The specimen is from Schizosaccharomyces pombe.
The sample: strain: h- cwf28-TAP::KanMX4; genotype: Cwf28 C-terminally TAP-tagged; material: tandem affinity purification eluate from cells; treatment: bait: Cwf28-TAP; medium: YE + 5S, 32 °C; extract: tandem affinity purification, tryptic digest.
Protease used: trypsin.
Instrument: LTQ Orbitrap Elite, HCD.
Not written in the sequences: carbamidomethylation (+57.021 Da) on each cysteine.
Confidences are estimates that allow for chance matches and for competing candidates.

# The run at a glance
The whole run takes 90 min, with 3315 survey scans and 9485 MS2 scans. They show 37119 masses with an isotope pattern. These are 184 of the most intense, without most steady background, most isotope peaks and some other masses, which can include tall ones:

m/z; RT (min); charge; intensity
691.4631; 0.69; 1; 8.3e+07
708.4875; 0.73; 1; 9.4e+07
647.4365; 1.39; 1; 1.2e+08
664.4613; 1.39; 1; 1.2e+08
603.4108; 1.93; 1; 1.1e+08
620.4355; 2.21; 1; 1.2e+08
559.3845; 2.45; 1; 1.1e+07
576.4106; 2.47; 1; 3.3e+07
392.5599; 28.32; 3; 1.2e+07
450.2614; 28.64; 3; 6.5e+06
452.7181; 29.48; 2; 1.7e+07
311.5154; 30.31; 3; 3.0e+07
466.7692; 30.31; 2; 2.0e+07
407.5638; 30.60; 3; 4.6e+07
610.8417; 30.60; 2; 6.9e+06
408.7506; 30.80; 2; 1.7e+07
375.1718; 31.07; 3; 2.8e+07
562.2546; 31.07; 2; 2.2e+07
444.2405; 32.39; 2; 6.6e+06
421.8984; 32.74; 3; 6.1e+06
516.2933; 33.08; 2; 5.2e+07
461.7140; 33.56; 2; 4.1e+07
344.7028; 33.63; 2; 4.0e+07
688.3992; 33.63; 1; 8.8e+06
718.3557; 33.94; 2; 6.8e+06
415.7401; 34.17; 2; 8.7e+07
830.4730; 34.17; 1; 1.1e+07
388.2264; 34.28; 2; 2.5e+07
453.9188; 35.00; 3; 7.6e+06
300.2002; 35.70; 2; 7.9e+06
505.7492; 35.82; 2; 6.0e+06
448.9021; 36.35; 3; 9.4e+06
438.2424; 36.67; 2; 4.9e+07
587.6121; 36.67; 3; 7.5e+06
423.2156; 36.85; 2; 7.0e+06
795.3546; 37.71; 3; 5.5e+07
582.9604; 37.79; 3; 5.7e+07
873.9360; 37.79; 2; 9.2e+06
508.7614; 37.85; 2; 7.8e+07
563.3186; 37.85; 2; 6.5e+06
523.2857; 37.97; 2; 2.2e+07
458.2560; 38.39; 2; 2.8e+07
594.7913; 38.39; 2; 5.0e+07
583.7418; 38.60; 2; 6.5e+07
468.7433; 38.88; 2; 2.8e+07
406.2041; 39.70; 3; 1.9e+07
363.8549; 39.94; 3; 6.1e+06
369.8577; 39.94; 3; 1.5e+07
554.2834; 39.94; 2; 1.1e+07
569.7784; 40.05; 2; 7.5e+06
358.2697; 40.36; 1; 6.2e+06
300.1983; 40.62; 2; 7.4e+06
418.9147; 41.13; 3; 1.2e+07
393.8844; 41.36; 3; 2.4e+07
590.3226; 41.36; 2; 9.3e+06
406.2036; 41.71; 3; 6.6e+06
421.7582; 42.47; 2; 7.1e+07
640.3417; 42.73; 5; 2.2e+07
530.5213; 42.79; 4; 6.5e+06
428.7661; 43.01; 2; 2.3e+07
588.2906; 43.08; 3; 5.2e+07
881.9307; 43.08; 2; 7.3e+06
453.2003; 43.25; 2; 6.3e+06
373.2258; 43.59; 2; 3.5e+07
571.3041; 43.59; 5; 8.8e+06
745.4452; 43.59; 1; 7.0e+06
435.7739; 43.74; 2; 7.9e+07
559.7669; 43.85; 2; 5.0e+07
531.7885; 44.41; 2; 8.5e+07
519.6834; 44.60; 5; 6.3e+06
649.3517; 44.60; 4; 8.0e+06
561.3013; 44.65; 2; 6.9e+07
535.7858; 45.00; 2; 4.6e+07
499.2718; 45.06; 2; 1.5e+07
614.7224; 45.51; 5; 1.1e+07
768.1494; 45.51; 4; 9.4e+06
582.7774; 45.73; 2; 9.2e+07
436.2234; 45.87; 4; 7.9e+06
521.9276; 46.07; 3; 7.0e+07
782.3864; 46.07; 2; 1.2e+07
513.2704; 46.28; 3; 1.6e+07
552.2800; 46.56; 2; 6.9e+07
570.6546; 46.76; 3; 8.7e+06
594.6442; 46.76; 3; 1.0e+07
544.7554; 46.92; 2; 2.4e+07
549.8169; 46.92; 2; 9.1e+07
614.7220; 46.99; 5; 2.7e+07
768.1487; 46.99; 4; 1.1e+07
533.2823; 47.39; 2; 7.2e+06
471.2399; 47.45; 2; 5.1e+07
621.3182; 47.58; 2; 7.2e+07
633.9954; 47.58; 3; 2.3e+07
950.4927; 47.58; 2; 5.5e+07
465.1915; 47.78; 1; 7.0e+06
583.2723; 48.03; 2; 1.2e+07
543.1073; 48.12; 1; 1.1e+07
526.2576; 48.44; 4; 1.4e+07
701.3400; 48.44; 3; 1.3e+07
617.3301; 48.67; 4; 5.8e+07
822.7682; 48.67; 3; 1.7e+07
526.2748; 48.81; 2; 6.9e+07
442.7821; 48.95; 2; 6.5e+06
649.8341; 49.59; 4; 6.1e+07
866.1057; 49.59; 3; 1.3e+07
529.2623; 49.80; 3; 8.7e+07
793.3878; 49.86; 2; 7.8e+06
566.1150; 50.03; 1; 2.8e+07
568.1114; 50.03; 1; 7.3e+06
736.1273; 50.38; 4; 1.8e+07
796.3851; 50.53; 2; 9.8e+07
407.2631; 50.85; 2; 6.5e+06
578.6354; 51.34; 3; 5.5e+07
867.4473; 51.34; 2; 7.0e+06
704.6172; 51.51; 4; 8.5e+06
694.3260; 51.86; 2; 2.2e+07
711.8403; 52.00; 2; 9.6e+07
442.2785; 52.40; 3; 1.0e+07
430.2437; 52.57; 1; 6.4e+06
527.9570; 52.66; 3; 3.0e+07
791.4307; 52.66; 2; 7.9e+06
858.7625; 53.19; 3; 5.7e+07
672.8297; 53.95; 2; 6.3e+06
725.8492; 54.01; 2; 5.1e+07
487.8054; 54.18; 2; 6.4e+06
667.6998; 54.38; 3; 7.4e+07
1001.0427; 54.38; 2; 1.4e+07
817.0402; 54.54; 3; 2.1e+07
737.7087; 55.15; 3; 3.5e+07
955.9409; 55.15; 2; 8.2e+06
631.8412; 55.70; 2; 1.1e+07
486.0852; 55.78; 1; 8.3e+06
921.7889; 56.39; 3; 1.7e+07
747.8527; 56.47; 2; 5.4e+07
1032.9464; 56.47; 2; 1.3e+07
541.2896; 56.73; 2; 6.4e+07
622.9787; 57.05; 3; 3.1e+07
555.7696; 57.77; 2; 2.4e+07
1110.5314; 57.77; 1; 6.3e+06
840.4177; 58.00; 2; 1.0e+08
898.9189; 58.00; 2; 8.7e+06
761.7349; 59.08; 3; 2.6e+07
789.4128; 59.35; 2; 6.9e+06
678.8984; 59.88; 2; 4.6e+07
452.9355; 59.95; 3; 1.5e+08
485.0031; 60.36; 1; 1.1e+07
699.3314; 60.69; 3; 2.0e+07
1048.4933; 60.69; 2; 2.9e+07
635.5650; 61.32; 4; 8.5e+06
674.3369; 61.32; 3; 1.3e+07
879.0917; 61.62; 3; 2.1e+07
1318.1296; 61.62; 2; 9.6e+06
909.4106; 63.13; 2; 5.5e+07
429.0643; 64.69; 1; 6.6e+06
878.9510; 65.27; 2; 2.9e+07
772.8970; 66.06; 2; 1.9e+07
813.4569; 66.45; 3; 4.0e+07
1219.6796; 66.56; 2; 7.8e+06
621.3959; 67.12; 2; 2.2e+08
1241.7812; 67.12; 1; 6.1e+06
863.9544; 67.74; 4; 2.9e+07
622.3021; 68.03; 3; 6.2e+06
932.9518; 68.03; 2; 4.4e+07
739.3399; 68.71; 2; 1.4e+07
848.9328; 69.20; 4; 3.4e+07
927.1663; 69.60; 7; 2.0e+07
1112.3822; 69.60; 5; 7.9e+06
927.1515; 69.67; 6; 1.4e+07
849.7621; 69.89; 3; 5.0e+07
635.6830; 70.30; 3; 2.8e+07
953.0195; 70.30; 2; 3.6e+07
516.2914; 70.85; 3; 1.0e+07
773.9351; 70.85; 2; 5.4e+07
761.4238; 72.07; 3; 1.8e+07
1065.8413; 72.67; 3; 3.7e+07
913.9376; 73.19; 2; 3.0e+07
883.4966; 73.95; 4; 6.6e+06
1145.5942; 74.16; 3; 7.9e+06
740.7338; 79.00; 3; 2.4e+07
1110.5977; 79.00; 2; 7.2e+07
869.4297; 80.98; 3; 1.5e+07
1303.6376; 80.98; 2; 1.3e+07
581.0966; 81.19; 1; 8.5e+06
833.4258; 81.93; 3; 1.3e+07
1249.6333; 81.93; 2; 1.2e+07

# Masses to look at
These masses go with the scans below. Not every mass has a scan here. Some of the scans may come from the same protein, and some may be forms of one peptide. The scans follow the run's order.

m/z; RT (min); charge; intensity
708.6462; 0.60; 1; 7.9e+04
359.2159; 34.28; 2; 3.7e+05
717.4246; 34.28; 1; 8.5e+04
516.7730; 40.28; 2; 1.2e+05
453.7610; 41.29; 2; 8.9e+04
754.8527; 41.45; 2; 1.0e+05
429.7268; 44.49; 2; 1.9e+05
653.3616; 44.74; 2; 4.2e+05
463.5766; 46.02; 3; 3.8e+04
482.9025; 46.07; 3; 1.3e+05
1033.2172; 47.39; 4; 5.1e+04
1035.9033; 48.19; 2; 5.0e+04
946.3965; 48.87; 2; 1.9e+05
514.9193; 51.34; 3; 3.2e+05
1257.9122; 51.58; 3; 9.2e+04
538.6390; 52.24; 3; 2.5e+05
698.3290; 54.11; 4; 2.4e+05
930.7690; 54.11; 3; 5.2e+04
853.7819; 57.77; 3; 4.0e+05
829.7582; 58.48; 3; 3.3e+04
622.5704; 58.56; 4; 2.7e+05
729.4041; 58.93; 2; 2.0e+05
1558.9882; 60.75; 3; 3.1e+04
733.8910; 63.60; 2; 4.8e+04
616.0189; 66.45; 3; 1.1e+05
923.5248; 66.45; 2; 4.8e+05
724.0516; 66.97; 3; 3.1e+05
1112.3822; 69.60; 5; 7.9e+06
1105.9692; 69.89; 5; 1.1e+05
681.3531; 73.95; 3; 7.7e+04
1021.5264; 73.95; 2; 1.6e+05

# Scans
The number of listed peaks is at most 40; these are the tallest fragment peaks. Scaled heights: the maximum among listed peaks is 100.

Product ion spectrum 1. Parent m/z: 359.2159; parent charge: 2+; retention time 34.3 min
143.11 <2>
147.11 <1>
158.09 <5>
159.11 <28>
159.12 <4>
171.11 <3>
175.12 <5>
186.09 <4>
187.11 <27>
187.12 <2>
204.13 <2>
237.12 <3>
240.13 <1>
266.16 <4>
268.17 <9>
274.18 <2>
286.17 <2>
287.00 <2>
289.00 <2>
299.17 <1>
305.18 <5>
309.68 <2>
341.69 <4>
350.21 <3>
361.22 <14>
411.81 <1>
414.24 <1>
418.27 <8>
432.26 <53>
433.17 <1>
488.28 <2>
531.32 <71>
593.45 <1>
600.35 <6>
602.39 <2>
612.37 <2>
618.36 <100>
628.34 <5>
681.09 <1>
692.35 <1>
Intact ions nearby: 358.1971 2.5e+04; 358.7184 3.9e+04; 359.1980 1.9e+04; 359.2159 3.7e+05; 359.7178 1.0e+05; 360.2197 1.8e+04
Best hit: VSVASVR
Conf.: very strong
Other candidates: -
From: Large ribosomal subunit protein uL1B (rpl101, O74836)
Fragment ions:
y2	274.18
y3	361.22
y4	432.26
y5	531.32
y5 2+	266.16
y6	618.36
y6 2+	309.68
b2	187.11
b3	286.17
y4-H2O	414.24
y6-H2O	600.35
b3-H2O	268.17
parent-H2O 2+	350.21

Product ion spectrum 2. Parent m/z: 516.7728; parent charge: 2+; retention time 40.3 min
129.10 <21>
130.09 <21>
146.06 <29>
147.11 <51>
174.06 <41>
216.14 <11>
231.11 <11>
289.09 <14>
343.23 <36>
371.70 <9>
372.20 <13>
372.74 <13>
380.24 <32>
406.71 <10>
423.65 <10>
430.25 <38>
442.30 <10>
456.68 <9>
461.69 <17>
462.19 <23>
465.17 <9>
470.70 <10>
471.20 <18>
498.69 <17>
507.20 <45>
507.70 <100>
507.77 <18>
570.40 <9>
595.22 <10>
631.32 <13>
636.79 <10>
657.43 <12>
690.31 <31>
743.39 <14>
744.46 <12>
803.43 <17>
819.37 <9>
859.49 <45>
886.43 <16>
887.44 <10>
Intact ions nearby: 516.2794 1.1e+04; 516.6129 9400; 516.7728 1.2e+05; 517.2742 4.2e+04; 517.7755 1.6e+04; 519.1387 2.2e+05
Best hit: (ac)-MDSSKVPVK
Conf.: very strong
Other candidates: -
From: Small ribosomal subunit protein eS28A (rps2801, P0CT79)
Fragment ions:
y1	147.11
y3	343.23
y4	442.30
y5	570.40
y6	657.43
y7	744.46
y7 2+	372.74
y8	859.49
y8 2+	430.25
b1	174.06
b2	289.09
b6	690.31
b8	886.43
y1-H2O	129.10
y1-NH3	130.09
a1	146.06
parent-H2O 2+	507.77
int. SK	216.14

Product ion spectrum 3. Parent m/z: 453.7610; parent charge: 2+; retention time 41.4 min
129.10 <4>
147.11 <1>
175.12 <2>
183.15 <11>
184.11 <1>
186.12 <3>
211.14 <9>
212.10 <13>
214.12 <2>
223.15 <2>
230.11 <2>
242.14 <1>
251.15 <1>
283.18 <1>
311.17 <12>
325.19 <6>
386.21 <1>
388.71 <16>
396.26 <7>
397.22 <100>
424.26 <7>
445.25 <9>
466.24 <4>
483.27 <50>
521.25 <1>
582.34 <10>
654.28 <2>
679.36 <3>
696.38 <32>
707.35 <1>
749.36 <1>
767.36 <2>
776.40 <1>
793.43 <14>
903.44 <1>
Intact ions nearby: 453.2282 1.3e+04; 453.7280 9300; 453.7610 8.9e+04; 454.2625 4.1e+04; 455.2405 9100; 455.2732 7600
Best hit: LPNVPRPN
Conf.: very strong
Other candidates: -
From: Large ribosomal subunit protein uL1B (rpl101, O74836) (or a close relative)
Fragment ions:
y2	230.11
y3	386.21
y4	483.27
y4 2+	242.14
y5	582.34
y6	696.38
y7	793.43
y7 2+	397.22
b2	211.14
b3	325.19
b4	424.26
y2-H2O	212.10
y4-NH3	466.24
y6-NH3	679.36
y7-NH3	776.40
y7-NH3 2+	388.71
a2	183.15
a4	396.26
parent-NH3 2+	445.25
int. NV-CO	186.12
int. NV	214.12
int. PNV	311.17

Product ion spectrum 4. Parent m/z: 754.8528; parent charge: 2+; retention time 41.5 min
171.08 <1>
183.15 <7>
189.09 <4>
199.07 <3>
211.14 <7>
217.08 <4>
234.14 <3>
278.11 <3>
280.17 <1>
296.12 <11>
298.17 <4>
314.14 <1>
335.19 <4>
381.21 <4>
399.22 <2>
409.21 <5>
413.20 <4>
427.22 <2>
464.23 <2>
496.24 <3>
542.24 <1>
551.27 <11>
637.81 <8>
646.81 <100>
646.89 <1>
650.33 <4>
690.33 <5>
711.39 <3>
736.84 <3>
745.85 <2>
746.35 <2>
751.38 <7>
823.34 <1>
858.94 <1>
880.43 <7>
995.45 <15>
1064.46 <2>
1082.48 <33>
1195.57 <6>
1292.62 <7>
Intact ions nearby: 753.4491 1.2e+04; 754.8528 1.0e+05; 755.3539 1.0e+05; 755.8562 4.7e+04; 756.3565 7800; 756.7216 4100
Best hit: ESPLSDETVSETSK
Conf.: very strong
Other candidates: -
From: WW domain-containing protein C2F3.14c (SPAC2F3.14c, O14097)
Fragment ions:
y2	234.14
y3	335.19
y4	464.23
y5	551.27
y6	650.33
y7	751.38
y8	880.43
y9	995.45
y10	1082.48
y11	1195.57
y12	1292.62
y12 2+	646.81
y13 2+	690.33
b2	217.08
b3	314.14
b4	427.22
y12-H2O 2+	637.81
b2-H2O	199.07
b3-H2O	296.12
b4-H2O	409.21
b5-H2O	496.24
a2	189.09
a4	399.22
parent-H2O 2+	745.85
int. PL-CO	183.15
int. PL	211.14
int. SPL-H2O	280.17
int. SPL	298.17
int. PLSD	413.20
int. PLSDE	542.24
parent-H2O 2+ iso1	746.35

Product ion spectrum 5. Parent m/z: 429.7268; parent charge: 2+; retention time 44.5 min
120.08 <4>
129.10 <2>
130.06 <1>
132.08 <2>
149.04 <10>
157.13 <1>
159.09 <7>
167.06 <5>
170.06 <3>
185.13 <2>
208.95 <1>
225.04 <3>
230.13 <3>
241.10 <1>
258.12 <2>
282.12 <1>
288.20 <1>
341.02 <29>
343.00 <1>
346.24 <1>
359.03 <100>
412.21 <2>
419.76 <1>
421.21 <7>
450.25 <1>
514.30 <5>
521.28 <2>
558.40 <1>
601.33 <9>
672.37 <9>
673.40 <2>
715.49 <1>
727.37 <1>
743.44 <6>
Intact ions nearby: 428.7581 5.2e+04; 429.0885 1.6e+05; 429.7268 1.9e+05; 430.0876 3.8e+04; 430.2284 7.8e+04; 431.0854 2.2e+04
Best hit: WASPELR
Conf.: very strong
Other candidates: -
From: WW domain-containing protein C2F3.14c (SPAC2F3.14c, O14097)
Fragment ions:
y2	288.20
y4	514.30
y5	601.33
y6	672.37
b2	258.12
a2	230.13
parent-NH3 2+	421.21
Imm-W	159.09

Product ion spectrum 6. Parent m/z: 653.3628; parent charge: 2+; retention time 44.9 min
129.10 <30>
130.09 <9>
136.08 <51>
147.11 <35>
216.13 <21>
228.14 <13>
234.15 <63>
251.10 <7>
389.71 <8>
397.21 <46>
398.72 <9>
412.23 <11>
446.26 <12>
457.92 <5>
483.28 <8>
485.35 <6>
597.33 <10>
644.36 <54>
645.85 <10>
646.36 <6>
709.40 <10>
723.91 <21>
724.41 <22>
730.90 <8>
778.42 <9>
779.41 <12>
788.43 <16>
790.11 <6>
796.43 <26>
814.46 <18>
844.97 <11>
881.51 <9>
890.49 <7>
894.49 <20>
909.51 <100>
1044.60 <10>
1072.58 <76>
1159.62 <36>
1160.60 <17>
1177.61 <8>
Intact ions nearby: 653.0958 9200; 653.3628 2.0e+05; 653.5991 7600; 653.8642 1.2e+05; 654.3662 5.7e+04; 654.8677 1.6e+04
Best hit: (ac)-AAARPTVSIYSK
Conf.: very strong
Other candidates: -
From: Large ribosomal subunit protein uL4A (rpl402, P35679)
Fragment ions:
y1	147.11
y2	234.15
y3	397.21
y5	597.33
y8	894.49
b4	412.23
b7	709.40
b8	796.43
b8 2+	398.72
b9	909.51
b10	1072.58
b11	1159.62
y1-H2O	129.10
y1-NH3	130.09
y2-H2O	216.13
b8-H2O	778.42
b8-H2O 2+	389.71
b9-H2O 2+	446.26
a3	228.14
parent-H2O 2+	644.36
int. YS	251.10
Imm-Y	136.08

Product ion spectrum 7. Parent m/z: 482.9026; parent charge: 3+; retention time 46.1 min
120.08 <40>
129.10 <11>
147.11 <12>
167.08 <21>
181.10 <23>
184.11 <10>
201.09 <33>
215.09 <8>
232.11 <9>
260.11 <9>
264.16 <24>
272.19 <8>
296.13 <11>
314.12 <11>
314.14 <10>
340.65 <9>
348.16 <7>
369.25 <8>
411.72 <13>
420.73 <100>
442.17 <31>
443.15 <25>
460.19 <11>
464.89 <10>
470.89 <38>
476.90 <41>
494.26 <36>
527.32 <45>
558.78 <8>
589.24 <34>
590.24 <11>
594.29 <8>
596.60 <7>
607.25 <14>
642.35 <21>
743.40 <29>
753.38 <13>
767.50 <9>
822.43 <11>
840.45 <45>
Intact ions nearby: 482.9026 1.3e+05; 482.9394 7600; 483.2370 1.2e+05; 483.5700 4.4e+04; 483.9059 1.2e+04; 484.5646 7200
Best hit: no peptide assigned

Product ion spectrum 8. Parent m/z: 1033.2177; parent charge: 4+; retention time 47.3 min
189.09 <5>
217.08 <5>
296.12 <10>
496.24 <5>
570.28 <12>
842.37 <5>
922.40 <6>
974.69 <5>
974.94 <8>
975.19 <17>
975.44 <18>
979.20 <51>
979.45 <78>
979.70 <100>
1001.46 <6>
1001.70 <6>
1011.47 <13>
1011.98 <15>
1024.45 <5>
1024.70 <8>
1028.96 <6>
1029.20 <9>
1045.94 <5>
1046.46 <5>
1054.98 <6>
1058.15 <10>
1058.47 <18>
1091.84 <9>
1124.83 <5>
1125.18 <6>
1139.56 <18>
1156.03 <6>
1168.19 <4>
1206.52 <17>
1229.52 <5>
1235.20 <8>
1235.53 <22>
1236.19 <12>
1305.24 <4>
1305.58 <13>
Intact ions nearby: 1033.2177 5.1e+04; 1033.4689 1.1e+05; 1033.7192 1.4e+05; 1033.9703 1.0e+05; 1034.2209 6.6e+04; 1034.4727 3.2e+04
Best hit: ESPLSDETVSETSKNDTSNSPTNENQAQPSIAWSEGHR
Conf.: weak
Other candidates: -
From: WW domain-containing protein C2F3.14c (SPAC2F3.14c, O14097), if the peptide is right
Fragment ions:
y10	1139.56
y10 2+	570.28
y18 2+	1011.47
y29 3+	1058.15
y31 3+	1124.83
y34 3+	1235.20
y36 3+	1305.24
y36 4+	979.20
b2	217.08
b20 2+	1054.98
b3-H2O	296.12
b5-H2O	496.24
b20-H2O 2+	1045.94
b20-NH3 2+	1046.46
a2	189.09
parent-NH3 4+	1028.96
y36 4+ iso1	979.45
y36 4+ iso2	979.70
parent-NH3 4+ iso1	1029.20
y34 3+ iso1	1235.53
y36 3+ iso1	1305.58

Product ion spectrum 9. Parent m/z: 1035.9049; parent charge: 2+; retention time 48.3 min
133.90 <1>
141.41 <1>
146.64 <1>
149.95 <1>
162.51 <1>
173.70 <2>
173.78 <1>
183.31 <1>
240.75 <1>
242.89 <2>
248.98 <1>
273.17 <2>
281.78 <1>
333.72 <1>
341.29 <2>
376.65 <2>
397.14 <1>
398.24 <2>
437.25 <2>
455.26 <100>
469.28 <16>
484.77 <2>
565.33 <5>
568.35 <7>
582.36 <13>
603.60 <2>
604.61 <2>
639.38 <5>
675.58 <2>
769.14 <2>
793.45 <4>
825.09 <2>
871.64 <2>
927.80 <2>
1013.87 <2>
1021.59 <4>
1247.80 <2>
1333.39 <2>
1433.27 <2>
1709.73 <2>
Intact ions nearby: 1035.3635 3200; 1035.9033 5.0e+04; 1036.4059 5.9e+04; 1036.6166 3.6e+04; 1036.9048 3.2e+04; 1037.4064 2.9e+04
Best hit: none found

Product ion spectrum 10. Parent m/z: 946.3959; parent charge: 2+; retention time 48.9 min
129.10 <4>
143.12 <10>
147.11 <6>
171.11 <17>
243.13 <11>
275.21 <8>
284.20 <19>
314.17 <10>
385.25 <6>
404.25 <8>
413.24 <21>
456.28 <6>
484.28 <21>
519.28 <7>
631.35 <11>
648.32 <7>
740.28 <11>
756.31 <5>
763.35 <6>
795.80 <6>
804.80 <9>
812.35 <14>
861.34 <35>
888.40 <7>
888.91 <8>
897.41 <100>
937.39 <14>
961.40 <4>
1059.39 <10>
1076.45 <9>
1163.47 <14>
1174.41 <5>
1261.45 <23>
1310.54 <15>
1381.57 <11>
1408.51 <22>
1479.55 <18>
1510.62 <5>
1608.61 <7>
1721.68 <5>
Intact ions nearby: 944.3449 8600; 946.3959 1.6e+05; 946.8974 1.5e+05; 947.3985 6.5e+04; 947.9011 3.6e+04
Best hit: no reliable match

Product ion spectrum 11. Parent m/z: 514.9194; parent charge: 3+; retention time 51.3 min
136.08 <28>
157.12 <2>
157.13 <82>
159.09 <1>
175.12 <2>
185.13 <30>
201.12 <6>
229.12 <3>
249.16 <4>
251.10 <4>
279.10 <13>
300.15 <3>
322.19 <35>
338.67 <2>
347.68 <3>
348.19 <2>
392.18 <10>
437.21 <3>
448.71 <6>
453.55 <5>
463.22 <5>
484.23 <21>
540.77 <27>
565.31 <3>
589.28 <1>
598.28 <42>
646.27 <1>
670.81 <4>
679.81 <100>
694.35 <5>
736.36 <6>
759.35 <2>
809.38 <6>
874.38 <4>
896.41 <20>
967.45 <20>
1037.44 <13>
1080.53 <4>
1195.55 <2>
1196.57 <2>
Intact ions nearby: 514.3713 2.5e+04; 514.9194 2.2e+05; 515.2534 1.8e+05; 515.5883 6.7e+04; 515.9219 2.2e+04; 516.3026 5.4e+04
Best hit: ALYDIASDEKDFR
Conf.: very strong
Other candidates: -
From: WW domain-containing protein C2F3.14c (SPAC2F3.14c, O14097)
Fragment ions:
y1	175.12
y2	322.19
y3	437.21
y4	565.31
y5	694.35
y5 2+	347.68
y6	809.38
y7	896.41
y7 2+	448.71
y8	967.45
y8 2+	484.23
y9	1080.53
y9 2+	540.77
y10	1195.55
y10 2+	598.28
y11 2+	679.81
y11 3+	453.55
y12 2+	736.36
b2	185.13
b3	348.19
b4	463.22
y5-H2O 2+	338.67
y10-H2O 2+	589.28
y11-H2O 2+	670.81
a2	157.13
int. DI-CO	201.12
int. DI	229.12
int. YD-CO	251.10
int. YD	279.10
int. DIA	300.15
int. LYD	392.18
Imm-Y	136.08
y10 iso1	1196.57

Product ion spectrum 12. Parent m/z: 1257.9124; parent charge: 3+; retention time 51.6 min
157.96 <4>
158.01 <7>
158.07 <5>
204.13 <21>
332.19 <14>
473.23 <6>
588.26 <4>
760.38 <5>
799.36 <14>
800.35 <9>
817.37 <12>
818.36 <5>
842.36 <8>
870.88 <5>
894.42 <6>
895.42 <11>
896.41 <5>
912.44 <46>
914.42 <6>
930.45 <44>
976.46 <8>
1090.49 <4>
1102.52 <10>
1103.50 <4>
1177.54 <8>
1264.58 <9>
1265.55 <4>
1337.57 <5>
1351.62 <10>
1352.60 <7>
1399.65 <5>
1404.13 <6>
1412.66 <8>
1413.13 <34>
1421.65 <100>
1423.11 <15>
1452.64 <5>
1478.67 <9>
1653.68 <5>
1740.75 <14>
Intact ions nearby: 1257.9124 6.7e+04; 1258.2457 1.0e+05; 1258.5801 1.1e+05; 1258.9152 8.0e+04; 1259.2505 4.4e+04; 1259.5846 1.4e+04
Best hit: ATSNVDQTIPASNVNSGDFISSNTSSSNSENSNIQGK
Conf.: strong
Other candidates: -
From: WW domain-containing protein C2F3.14c (SPAC2F3.14c, O14097)
Fragment ions:
y2	204.13
y3	332.19
y7	760.38
y9	976.46
y11	1177.54
y12	1264.58
y13	1351.62
y14	1452.64
y17	1740.75
y17 2+	870.88
y26 2+	1337.57
y28 2+	1421.65
b5	473.23
b6	588.26
b8	817.37
b9	930.45
y16-H2O 2+	818.36
y28-H2O 2+	1412.66
y28-NH3 2+	1413.13
b8-H2O	799.36
b8-NH3	800.35
b9-H2O	912.44

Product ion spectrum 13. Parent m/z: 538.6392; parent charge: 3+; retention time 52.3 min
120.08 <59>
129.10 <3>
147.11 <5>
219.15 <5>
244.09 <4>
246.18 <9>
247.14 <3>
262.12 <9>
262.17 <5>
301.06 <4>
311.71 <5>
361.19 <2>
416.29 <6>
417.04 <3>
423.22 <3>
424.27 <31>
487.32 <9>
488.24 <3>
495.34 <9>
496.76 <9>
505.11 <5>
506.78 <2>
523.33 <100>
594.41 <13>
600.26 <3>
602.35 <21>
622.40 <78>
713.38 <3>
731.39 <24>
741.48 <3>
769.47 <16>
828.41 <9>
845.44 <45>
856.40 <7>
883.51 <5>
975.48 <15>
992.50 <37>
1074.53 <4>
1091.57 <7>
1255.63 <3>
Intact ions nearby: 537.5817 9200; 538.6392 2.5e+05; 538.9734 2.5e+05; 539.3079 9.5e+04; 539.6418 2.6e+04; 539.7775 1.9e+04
Best hit: RGPLVVFNEDAGIVK
Conf.: very strong
Other candidates: -
From: Large ribosomal subunit protein uL4A (rpl402, P35679)
Fragment ions:
y1	147.11
y2	246.18
y4	416.29
y5	487.32
y6	602.35
y7	731.39
y8	845.44
y8 2+	423.22
y9	992.50
y9 2+	496.76
y10	1091.57
b4	424.27
b5	523.33
b5 2+	262.17
b6	622.40
b6 2+	311.71
b7	769.47
b8	883.51
b9 2+	506.78
y1-H2O	129.10
y7-H2O	713.38
y8-NH3	828.41
y9-NH3	975.48
y9-NH3 2+	488.24
a5	495.34
a6	594.41
a7	741.48
int. VF-CO	219.15
int. NE	244.09
int. VF	247.14
int. FN	262.12
int. VFN	361.19
Imm-F	120.08

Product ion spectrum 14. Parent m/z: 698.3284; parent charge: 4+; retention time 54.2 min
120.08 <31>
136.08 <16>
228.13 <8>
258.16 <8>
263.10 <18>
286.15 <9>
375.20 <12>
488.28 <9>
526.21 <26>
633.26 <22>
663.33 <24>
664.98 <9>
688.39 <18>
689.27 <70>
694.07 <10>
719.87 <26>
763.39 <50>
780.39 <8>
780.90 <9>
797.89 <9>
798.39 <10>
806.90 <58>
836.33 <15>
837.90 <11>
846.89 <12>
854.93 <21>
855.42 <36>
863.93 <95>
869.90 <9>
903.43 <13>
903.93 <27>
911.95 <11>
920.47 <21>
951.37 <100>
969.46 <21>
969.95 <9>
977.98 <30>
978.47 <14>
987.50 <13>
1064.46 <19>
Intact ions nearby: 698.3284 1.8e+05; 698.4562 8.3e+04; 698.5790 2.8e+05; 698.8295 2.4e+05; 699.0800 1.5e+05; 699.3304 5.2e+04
Best hit: HMEQYFDINSSLNSHNGQSLLAER
Conf.: very strong
Other candidates: -
From: WW domain-containing protein C2F3.14c (SPAC2F3.14c, O14097)
Fragment ions:
y3	375.20
y4	488.28
y6	688.39
y12 2+	663.33
y13 2+	719.87
y14 2+	763.39
y15 2+	806.90
y16 2+	863.93
y17 2+	920.47
y18 2+	977.98
y21 3+	798.39
b4	526.21
b5	689.27
b6	836.33
b7	951.37
b8	1064.46
b10 2+	633.26
y2-H2O	286.15
y15-H2O 2+	797.89
y16-H2O 2+	854.93
y16-NH3 2+	855.42
y17-NH3 2+	911.95
y18-NH3 2+	969.46
parent-NH3 4+	694.07
int. IN	228.13
int. FD	263.10
Imm-F	120.08
Imm-Y	136.08

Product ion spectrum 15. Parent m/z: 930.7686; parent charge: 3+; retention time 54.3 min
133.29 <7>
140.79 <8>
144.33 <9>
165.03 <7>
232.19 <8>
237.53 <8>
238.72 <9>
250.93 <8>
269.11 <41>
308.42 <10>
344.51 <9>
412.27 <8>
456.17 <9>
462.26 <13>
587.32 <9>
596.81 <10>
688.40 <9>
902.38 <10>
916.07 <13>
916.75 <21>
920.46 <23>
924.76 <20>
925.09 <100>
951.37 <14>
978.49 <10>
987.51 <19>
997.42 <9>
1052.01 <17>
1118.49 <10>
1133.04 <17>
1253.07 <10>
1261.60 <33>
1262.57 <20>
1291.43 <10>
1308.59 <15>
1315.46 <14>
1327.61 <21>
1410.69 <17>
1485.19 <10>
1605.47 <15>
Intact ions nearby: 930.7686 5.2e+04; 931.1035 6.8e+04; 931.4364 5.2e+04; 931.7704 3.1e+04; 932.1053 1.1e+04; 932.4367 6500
Same neutral mass as scan 14, in a different charge state and at about the same time. Recurring here: scan 14's b7, y6 and y17 2+.
Best hit: HMEQYFDINSSLNSHNGQSLLAER
Conf.: strong
Other candidates: -
From: WW domain-containing protein C2F3.14c (SPAC2F3.14c, O14097)
Fragment ions:
y6	688.40
y9	987.51
y17 2+	920.46
y20 2+	1133.04
y22 2+	1261.60
b2	269.11
b7	951.37
b15 2+	902.38
b23 2+	1308.59
y22-NH3 2+	1253.07
parent-H2O 3+	924.76
parent-NH3 3+	925.09

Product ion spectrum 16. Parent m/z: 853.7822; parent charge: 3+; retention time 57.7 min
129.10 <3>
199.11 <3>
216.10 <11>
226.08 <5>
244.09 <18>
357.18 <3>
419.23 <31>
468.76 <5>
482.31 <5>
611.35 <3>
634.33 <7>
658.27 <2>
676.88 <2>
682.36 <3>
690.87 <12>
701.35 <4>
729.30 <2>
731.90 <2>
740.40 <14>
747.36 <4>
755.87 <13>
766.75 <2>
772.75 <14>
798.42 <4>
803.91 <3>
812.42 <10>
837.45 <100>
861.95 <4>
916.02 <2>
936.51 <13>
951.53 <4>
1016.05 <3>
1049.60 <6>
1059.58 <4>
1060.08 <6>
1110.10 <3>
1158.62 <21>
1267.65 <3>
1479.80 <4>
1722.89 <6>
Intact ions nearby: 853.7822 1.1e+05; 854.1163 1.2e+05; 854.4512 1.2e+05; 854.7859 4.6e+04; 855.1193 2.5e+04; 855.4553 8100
Best hit: NEPTSEASKPLLNELVPEEPLPR
Conf.: very strong
Other candidates: -
From: WW domain-containing protein C2F3.14c (SPAC2F3.14c, O14097)
Fragment ions:
y4	482.31
y5	611.35
y7	837.45
y7 2+	419.23
y8	936.51
y8 2+	468.76
y9	1049.60
y16 2+	916.02
y17 2+	951.53
y18 2+	1016.05
y19 2+	1059.58
y20 2+	1110.10
y20 3+	740.40
y21 2+	1158.62
y21 3+	772.75
b2	244.09
b6	658.27
b7	729.30
b12	1267.65
b12 2+	634.33
b14 2+	755.87
b15 2+	812.42
b16	1722.89
b16 2+	861.95
b2-H2O	226.08
b14-NH3 2+	747.36
a2	216.10
int. PT	199.11
int. LNE	357.18
y19 2+ iso1	1060.08

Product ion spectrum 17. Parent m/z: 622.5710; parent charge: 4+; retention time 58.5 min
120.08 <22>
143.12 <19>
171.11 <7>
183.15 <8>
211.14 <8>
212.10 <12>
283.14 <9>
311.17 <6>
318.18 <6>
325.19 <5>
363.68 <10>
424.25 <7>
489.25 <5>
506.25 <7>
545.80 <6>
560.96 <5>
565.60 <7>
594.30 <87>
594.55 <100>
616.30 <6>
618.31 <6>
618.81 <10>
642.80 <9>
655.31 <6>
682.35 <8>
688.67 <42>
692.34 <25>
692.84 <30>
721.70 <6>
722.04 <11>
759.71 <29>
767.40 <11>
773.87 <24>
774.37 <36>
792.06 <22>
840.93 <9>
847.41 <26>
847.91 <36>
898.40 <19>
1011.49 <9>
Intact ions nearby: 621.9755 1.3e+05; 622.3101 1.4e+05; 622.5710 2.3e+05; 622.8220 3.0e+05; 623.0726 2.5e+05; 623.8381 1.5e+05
Compared with scan 3, the neutral mass is about 1580.75 Da heavier. Recurring here: scan 3's b2, b3 and b4.
Best hit: LPNVPRPNMAICILGDAHDLDR
Conf.: very strong
Other candidates: -
From: Large ribosomal subunit protein uL1B (rpl101, O74836)
Fragment ions:
y5	655.31
y6 2+	363.68
y8	898.40
y9	1011.49
y9 2+	506.25
y11 2+	642.80
y18 3+	688.67
y19 3+	721.70
y20 3+	759.71
y21 3+	792.06
y21 4+	594.30
b2	211.14
b3	325.19
b4	424.25
b10 2+	545.80
b12 2+	682.35
a2	183.15
parent-NH3 4+	618.31
int. PNV	311.17
y21 4+ iso1	594.55
y19 3+ iso1	722.04

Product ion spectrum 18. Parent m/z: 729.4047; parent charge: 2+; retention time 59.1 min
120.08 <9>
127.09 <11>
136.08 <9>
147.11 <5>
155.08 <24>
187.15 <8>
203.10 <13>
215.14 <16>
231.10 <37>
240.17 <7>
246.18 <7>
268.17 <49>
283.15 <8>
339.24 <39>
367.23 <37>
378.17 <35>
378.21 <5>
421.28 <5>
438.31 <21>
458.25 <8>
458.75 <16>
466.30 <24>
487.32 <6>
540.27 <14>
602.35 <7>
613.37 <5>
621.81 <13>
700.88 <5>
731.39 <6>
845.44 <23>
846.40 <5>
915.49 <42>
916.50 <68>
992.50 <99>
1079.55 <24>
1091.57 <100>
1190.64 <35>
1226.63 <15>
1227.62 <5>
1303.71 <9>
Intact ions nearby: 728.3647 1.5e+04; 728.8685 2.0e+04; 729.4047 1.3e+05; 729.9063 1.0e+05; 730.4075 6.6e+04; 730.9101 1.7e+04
Against scan 13, this peptide measures about 156.10 Da lighter. Recurring here: scan 13's y1, y2, y5, y6, y7, y8, y9 and y10. Moved by the same mass: scan 13's b4 to 268.17 (b3 here), b5 to 367.23 (b4 here), b6 to 466.30 (b5 here), b7 to 613.37 (b6 here).
Best hit: GPLVVFNEDAGIVK
Conf.: very strong
Other candidates: -
From: Large ribosomal subunit protein uL4A (rpl402, P35679)
Fragment ions:
y1	147.11
y2	246.18
y5	487.32
y6	602.35
y7	731.39
y8	845.44
y9	992.50
y10	1091.57
y11	1190.64
b2	155.08
b3	268.17
b4	367.23
b5	466.30
b6	613.37
a2	127.09
a3	240.17
a4	339.24
a5	438.31
Imm-F	120.08

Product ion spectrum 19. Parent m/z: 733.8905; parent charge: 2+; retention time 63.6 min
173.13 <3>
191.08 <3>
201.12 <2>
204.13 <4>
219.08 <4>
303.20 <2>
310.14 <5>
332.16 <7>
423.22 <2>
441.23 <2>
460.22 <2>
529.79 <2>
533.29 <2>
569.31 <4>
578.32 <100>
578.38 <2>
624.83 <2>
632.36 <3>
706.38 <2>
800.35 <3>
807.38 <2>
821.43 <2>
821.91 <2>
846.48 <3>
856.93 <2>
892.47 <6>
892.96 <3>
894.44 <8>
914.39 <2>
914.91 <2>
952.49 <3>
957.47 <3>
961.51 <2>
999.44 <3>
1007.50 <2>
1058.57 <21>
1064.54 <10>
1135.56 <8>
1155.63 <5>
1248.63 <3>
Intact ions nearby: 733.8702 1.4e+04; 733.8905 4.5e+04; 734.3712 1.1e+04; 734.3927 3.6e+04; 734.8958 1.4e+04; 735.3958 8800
Best hit: (pyro)-QSLPPDLTVTEVGK
Conf.: very strong
Other candidates: -
From: Large ribosomal subunit protein eL38A (rpl3801, Q9USR7)
Fragment ions:
y2	204.13
y3	303.20
y5	533.29
y6	632.36
y8	846.48
y9	961.51
y10	1058.57
y10 2+	529.79
y11	1155.63
y11 2+	578.32
y11-H2O 2+	569.31
int. SL-CO	173.13
int. SL	201.12
int. PPD	310.14
int. LPPD	423.22

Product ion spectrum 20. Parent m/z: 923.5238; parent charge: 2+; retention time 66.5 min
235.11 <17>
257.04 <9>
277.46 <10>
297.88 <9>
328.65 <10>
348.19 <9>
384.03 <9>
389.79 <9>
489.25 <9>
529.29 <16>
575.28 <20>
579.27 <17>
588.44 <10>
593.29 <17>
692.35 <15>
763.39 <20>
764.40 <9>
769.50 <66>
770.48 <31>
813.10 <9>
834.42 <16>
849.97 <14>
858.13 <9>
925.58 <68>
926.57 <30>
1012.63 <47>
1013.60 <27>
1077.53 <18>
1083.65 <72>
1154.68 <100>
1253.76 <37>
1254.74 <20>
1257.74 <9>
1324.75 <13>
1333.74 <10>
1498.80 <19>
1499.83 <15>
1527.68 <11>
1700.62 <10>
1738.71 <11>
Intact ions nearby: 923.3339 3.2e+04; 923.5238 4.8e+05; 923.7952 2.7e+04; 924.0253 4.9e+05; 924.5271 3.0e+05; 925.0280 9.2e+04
Best hit: YAISSAVAASGVPSLLLAR
Conf.: strong
Other candidates: -
From: Large ribosomal subunit protein uL4A (rpl402, P35679)
Fragment ions:
y7	769.50
y9	925.58
y10	1012.63
y11	1083.65
y12	1154.68
y13	1253.76
b2	235.11
b3	348.19
b6	593.29
b7	692.35
b8	763.39
b9	834.42
b6-H2O	575.28

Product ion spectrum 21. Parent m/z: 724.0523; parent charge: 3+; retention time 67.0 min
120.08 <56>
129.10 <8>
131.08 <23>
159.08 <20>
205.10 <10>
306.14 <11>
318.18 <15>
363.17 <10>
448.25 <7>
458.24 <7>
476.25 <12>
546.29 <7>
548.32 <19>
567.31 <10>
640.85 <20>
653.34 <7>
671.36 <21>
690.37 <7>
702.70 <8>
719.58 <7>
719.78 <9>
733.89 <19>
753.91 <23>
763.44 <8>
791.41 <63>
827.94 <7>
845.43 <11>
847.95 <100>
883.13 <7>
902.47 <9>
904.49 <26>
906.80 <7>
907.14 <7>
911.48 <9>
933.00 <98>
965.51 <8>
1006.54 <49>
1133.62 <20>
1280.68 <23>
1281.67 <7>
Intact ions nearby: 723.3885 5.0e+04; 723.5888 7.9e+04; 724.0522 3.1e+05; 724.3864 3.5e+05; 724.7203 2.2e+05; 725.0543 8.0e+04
Best hit: SAFGLLDSVFGSTTEAAQLKK
Conf.: strong
Other candidates: -
From: Large ribosomal subunit protein uL4A (rpl402, P35679)
Fragment ions:
y11	1133.62
y11 2+	567.31
y12	1280.68
y12 2+	640.85
y13 2+	690.37
y14 2+	733.89
y16 2+	847.95
y17 2+	904.49
y18 2+	933.00
y19 2+	1006.54
y19 3+	671.36
b2	159.08
b3	306.14
b4	363.17
b5	476.25
y1-H2O	129.10
b5-H2O	458.24
a2	131.08
a5	448.25
int. FG	205.10
int. FGL	318.18
Imm-F	120.08

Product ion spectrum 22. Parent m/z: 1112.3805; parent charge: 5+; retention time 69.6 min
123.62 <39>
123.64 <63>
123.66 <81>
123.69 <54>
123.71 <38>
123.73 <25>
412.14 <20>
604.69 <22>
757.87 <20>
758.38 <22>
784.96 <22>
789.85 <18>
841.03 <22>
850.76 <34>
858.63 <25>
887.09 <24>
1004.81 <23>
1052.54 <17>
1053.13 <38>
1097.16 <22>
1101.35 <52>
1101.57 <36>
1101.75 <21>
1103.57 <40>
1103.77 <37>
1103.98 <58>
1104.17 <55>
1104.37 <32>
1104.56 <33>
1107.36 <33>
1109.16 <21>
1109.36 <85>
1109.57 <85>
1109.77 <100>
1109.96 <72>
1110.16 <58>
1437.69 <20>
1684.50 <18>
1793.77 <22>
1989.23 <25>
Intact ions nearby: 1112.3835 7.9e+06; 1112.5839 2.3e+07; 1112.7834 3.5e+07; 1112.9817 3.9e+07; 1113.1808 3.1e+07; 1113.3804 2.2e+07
Best hit: no confident match

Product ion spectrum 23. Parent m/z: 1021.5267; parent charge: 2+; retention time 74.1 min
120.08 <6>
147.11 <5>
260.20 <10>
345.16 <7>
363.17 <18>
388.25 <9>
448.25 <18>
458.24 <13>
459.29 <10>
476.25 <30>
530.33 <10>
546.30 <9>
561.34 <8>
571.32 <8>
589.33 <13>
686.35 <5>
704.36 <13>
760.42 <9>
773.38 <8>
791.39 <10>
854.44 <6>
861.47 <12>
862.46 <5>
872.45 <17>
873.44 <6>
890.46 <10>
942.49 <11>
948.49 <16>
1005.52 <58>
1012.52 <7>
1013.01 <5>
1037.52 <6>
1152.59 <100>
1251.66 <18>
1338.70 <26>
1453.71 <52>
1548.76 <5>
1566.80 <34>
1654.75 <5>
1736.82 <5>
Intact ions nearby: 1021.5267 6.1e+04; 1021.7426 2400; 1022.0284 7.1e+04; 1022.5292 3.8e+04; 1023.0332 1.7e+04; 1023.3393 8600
Compared with scan 21, this peptide measures about 128.10 Da lighter. The peaks in common include that scan's b4 and b5. Moved by the same mass, divided by the ion's charge: scan 21's y11 to 1005.52 (y10 here), y12 to 1152.59 (y11 here), y19 2+ to 942.49 (y18 2+ here).
Best hit: SAFGLLDSVFGSTTEAAQLK
Conf.: very strong
Other candidates: -
From: Large ribosomal subunit protein uL4A (rpl402, P35679)
Fragment ions:
y1	147.11
y2	260.20
y3	388.25
y4	459.29
y5	530.33
y7	760.42
y8	861.47
y9	948.49
y10	1005.52
y11	1152.59
y12	1251.66
y13	1338.70
y14	1453.71
y15	1566.80
y18 2+	942.49
b4	363.17
b5	476.25
b6	589.33
b7	704.36
b8	791.39
b9	890.46
b10	1037.52
b4-H2O	345.16
b5-H2O	458.24
b6-H2O	571.32
b7-H2O	686.35
b8-H2O	773.38
b9-H2O	872.45
a5	448.25
a6	561.34
parent-H2O 2+	1012.52
parent-NH3 2+	1013.01
Imm-F	120.08

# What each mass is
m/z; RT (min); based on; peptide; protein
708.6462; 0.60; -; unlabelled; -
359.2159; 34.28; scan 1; VSVASVR; rpl101
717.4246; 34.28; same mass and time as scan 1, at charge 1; VSVASVR; rpl101
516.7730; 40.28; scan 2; (ac)-MDSSKVPVK; rps2801
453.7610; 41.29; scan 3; LPNVPRPN; rpl101 (or a close relative)
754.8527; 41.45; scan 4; ESPLSDETVSETSK; SPAC2F3.14c
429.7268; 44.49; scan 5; WASPELR; SPAC2F3.14c
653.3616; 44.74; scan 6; (ac)-AAARPTVSIYSK; rpl402
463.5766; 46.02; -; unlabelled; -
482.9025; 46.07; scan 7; unlabelled; -
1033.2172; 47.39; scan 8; ESPLSDETVSETSKNDTSNSPTNENQAQPSIAWSEGHR (uncertain); SPAC2F3.14c, if the peptide is right
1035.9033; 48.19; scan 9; unlabelled; -
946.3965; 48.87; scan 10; unlabelled; -
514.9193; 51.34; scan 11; ALYDIASDEKDFR; SPAC2F3.14c
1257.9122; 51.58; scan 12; ATSNVDQTIPASNVNSGDFISSNTSSSNSENSNIQGK; SPAC2F3.14c
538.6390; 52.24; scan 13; RGPLVVFNEDAGIVK; rpl402
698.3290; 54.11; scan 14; HMEQYFDINSSLNSHNGQSLLAER; SPAC2F3.14c
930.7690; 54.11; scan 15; HMEQYFDINSSLNSHNGQSLLAER; SPAC2F3.14c
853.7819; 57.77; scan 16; NEPTSEASKPLLNELVPEEPLPR; SPAC2F3.14c
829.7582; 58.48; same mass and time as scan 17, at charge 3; LPNVPRPNMAICILGDAHDLDR; rpl101
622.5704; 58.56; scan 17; LPNVPRPNMAICILGDAHDLDR; rpl101
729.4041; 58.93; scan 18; GPLVVFNEDAGIVK; rpl402
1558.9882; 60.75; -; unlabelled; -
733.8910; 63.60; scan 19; (pyro)-QSLPPDLTVTEVGK; rpl3801
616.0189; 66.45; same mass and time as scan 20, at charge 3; YAISSAVAASGVPSLLLAR; rpl402
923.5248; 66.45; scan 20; YAISSAVAASGVPSLLLAR; rpl402
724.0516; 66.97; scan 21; SAFGLLDSVFGSTTEAAQLKK; rpl402
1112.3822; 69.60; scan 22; unlabelled; -
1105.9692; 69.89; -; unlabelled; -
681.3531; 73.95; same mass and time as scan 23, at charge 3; SAFGLLDSVFGSTTEAAQLK; rpl402
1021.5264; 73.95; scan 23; SAFGLLDSVFGSTTEAAQLK; rpl402

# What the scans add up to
- Scans 1, 3 and 17: 3 peptides of Large ribosomal subunit protein uL1B (rpl101, O74836). These scans cover residues 4-10 and 54-75 of its 216 residues. 1 of the peptides could also come from a close relative.
- Scans 4, 5, 11, 12, 14, 15 and 16: 6 peptides of WW domain-containing protein C2F3.14c (SPAC2F3.14c, O14097). These scans cover residues 9-45, 83-105, 154-167, 247-253, 262-285 and 312-324 of its 331 residues. Scan 8 may belong here too.
- Scans 6, 13, 18, 20, 21 and 23: 6 peptides of Large ribosomal subunit protein uL4A (rpl402, P35679). These scans cover residues 2-13, 122-140, 205-219 and 255-275 of its 363 residues.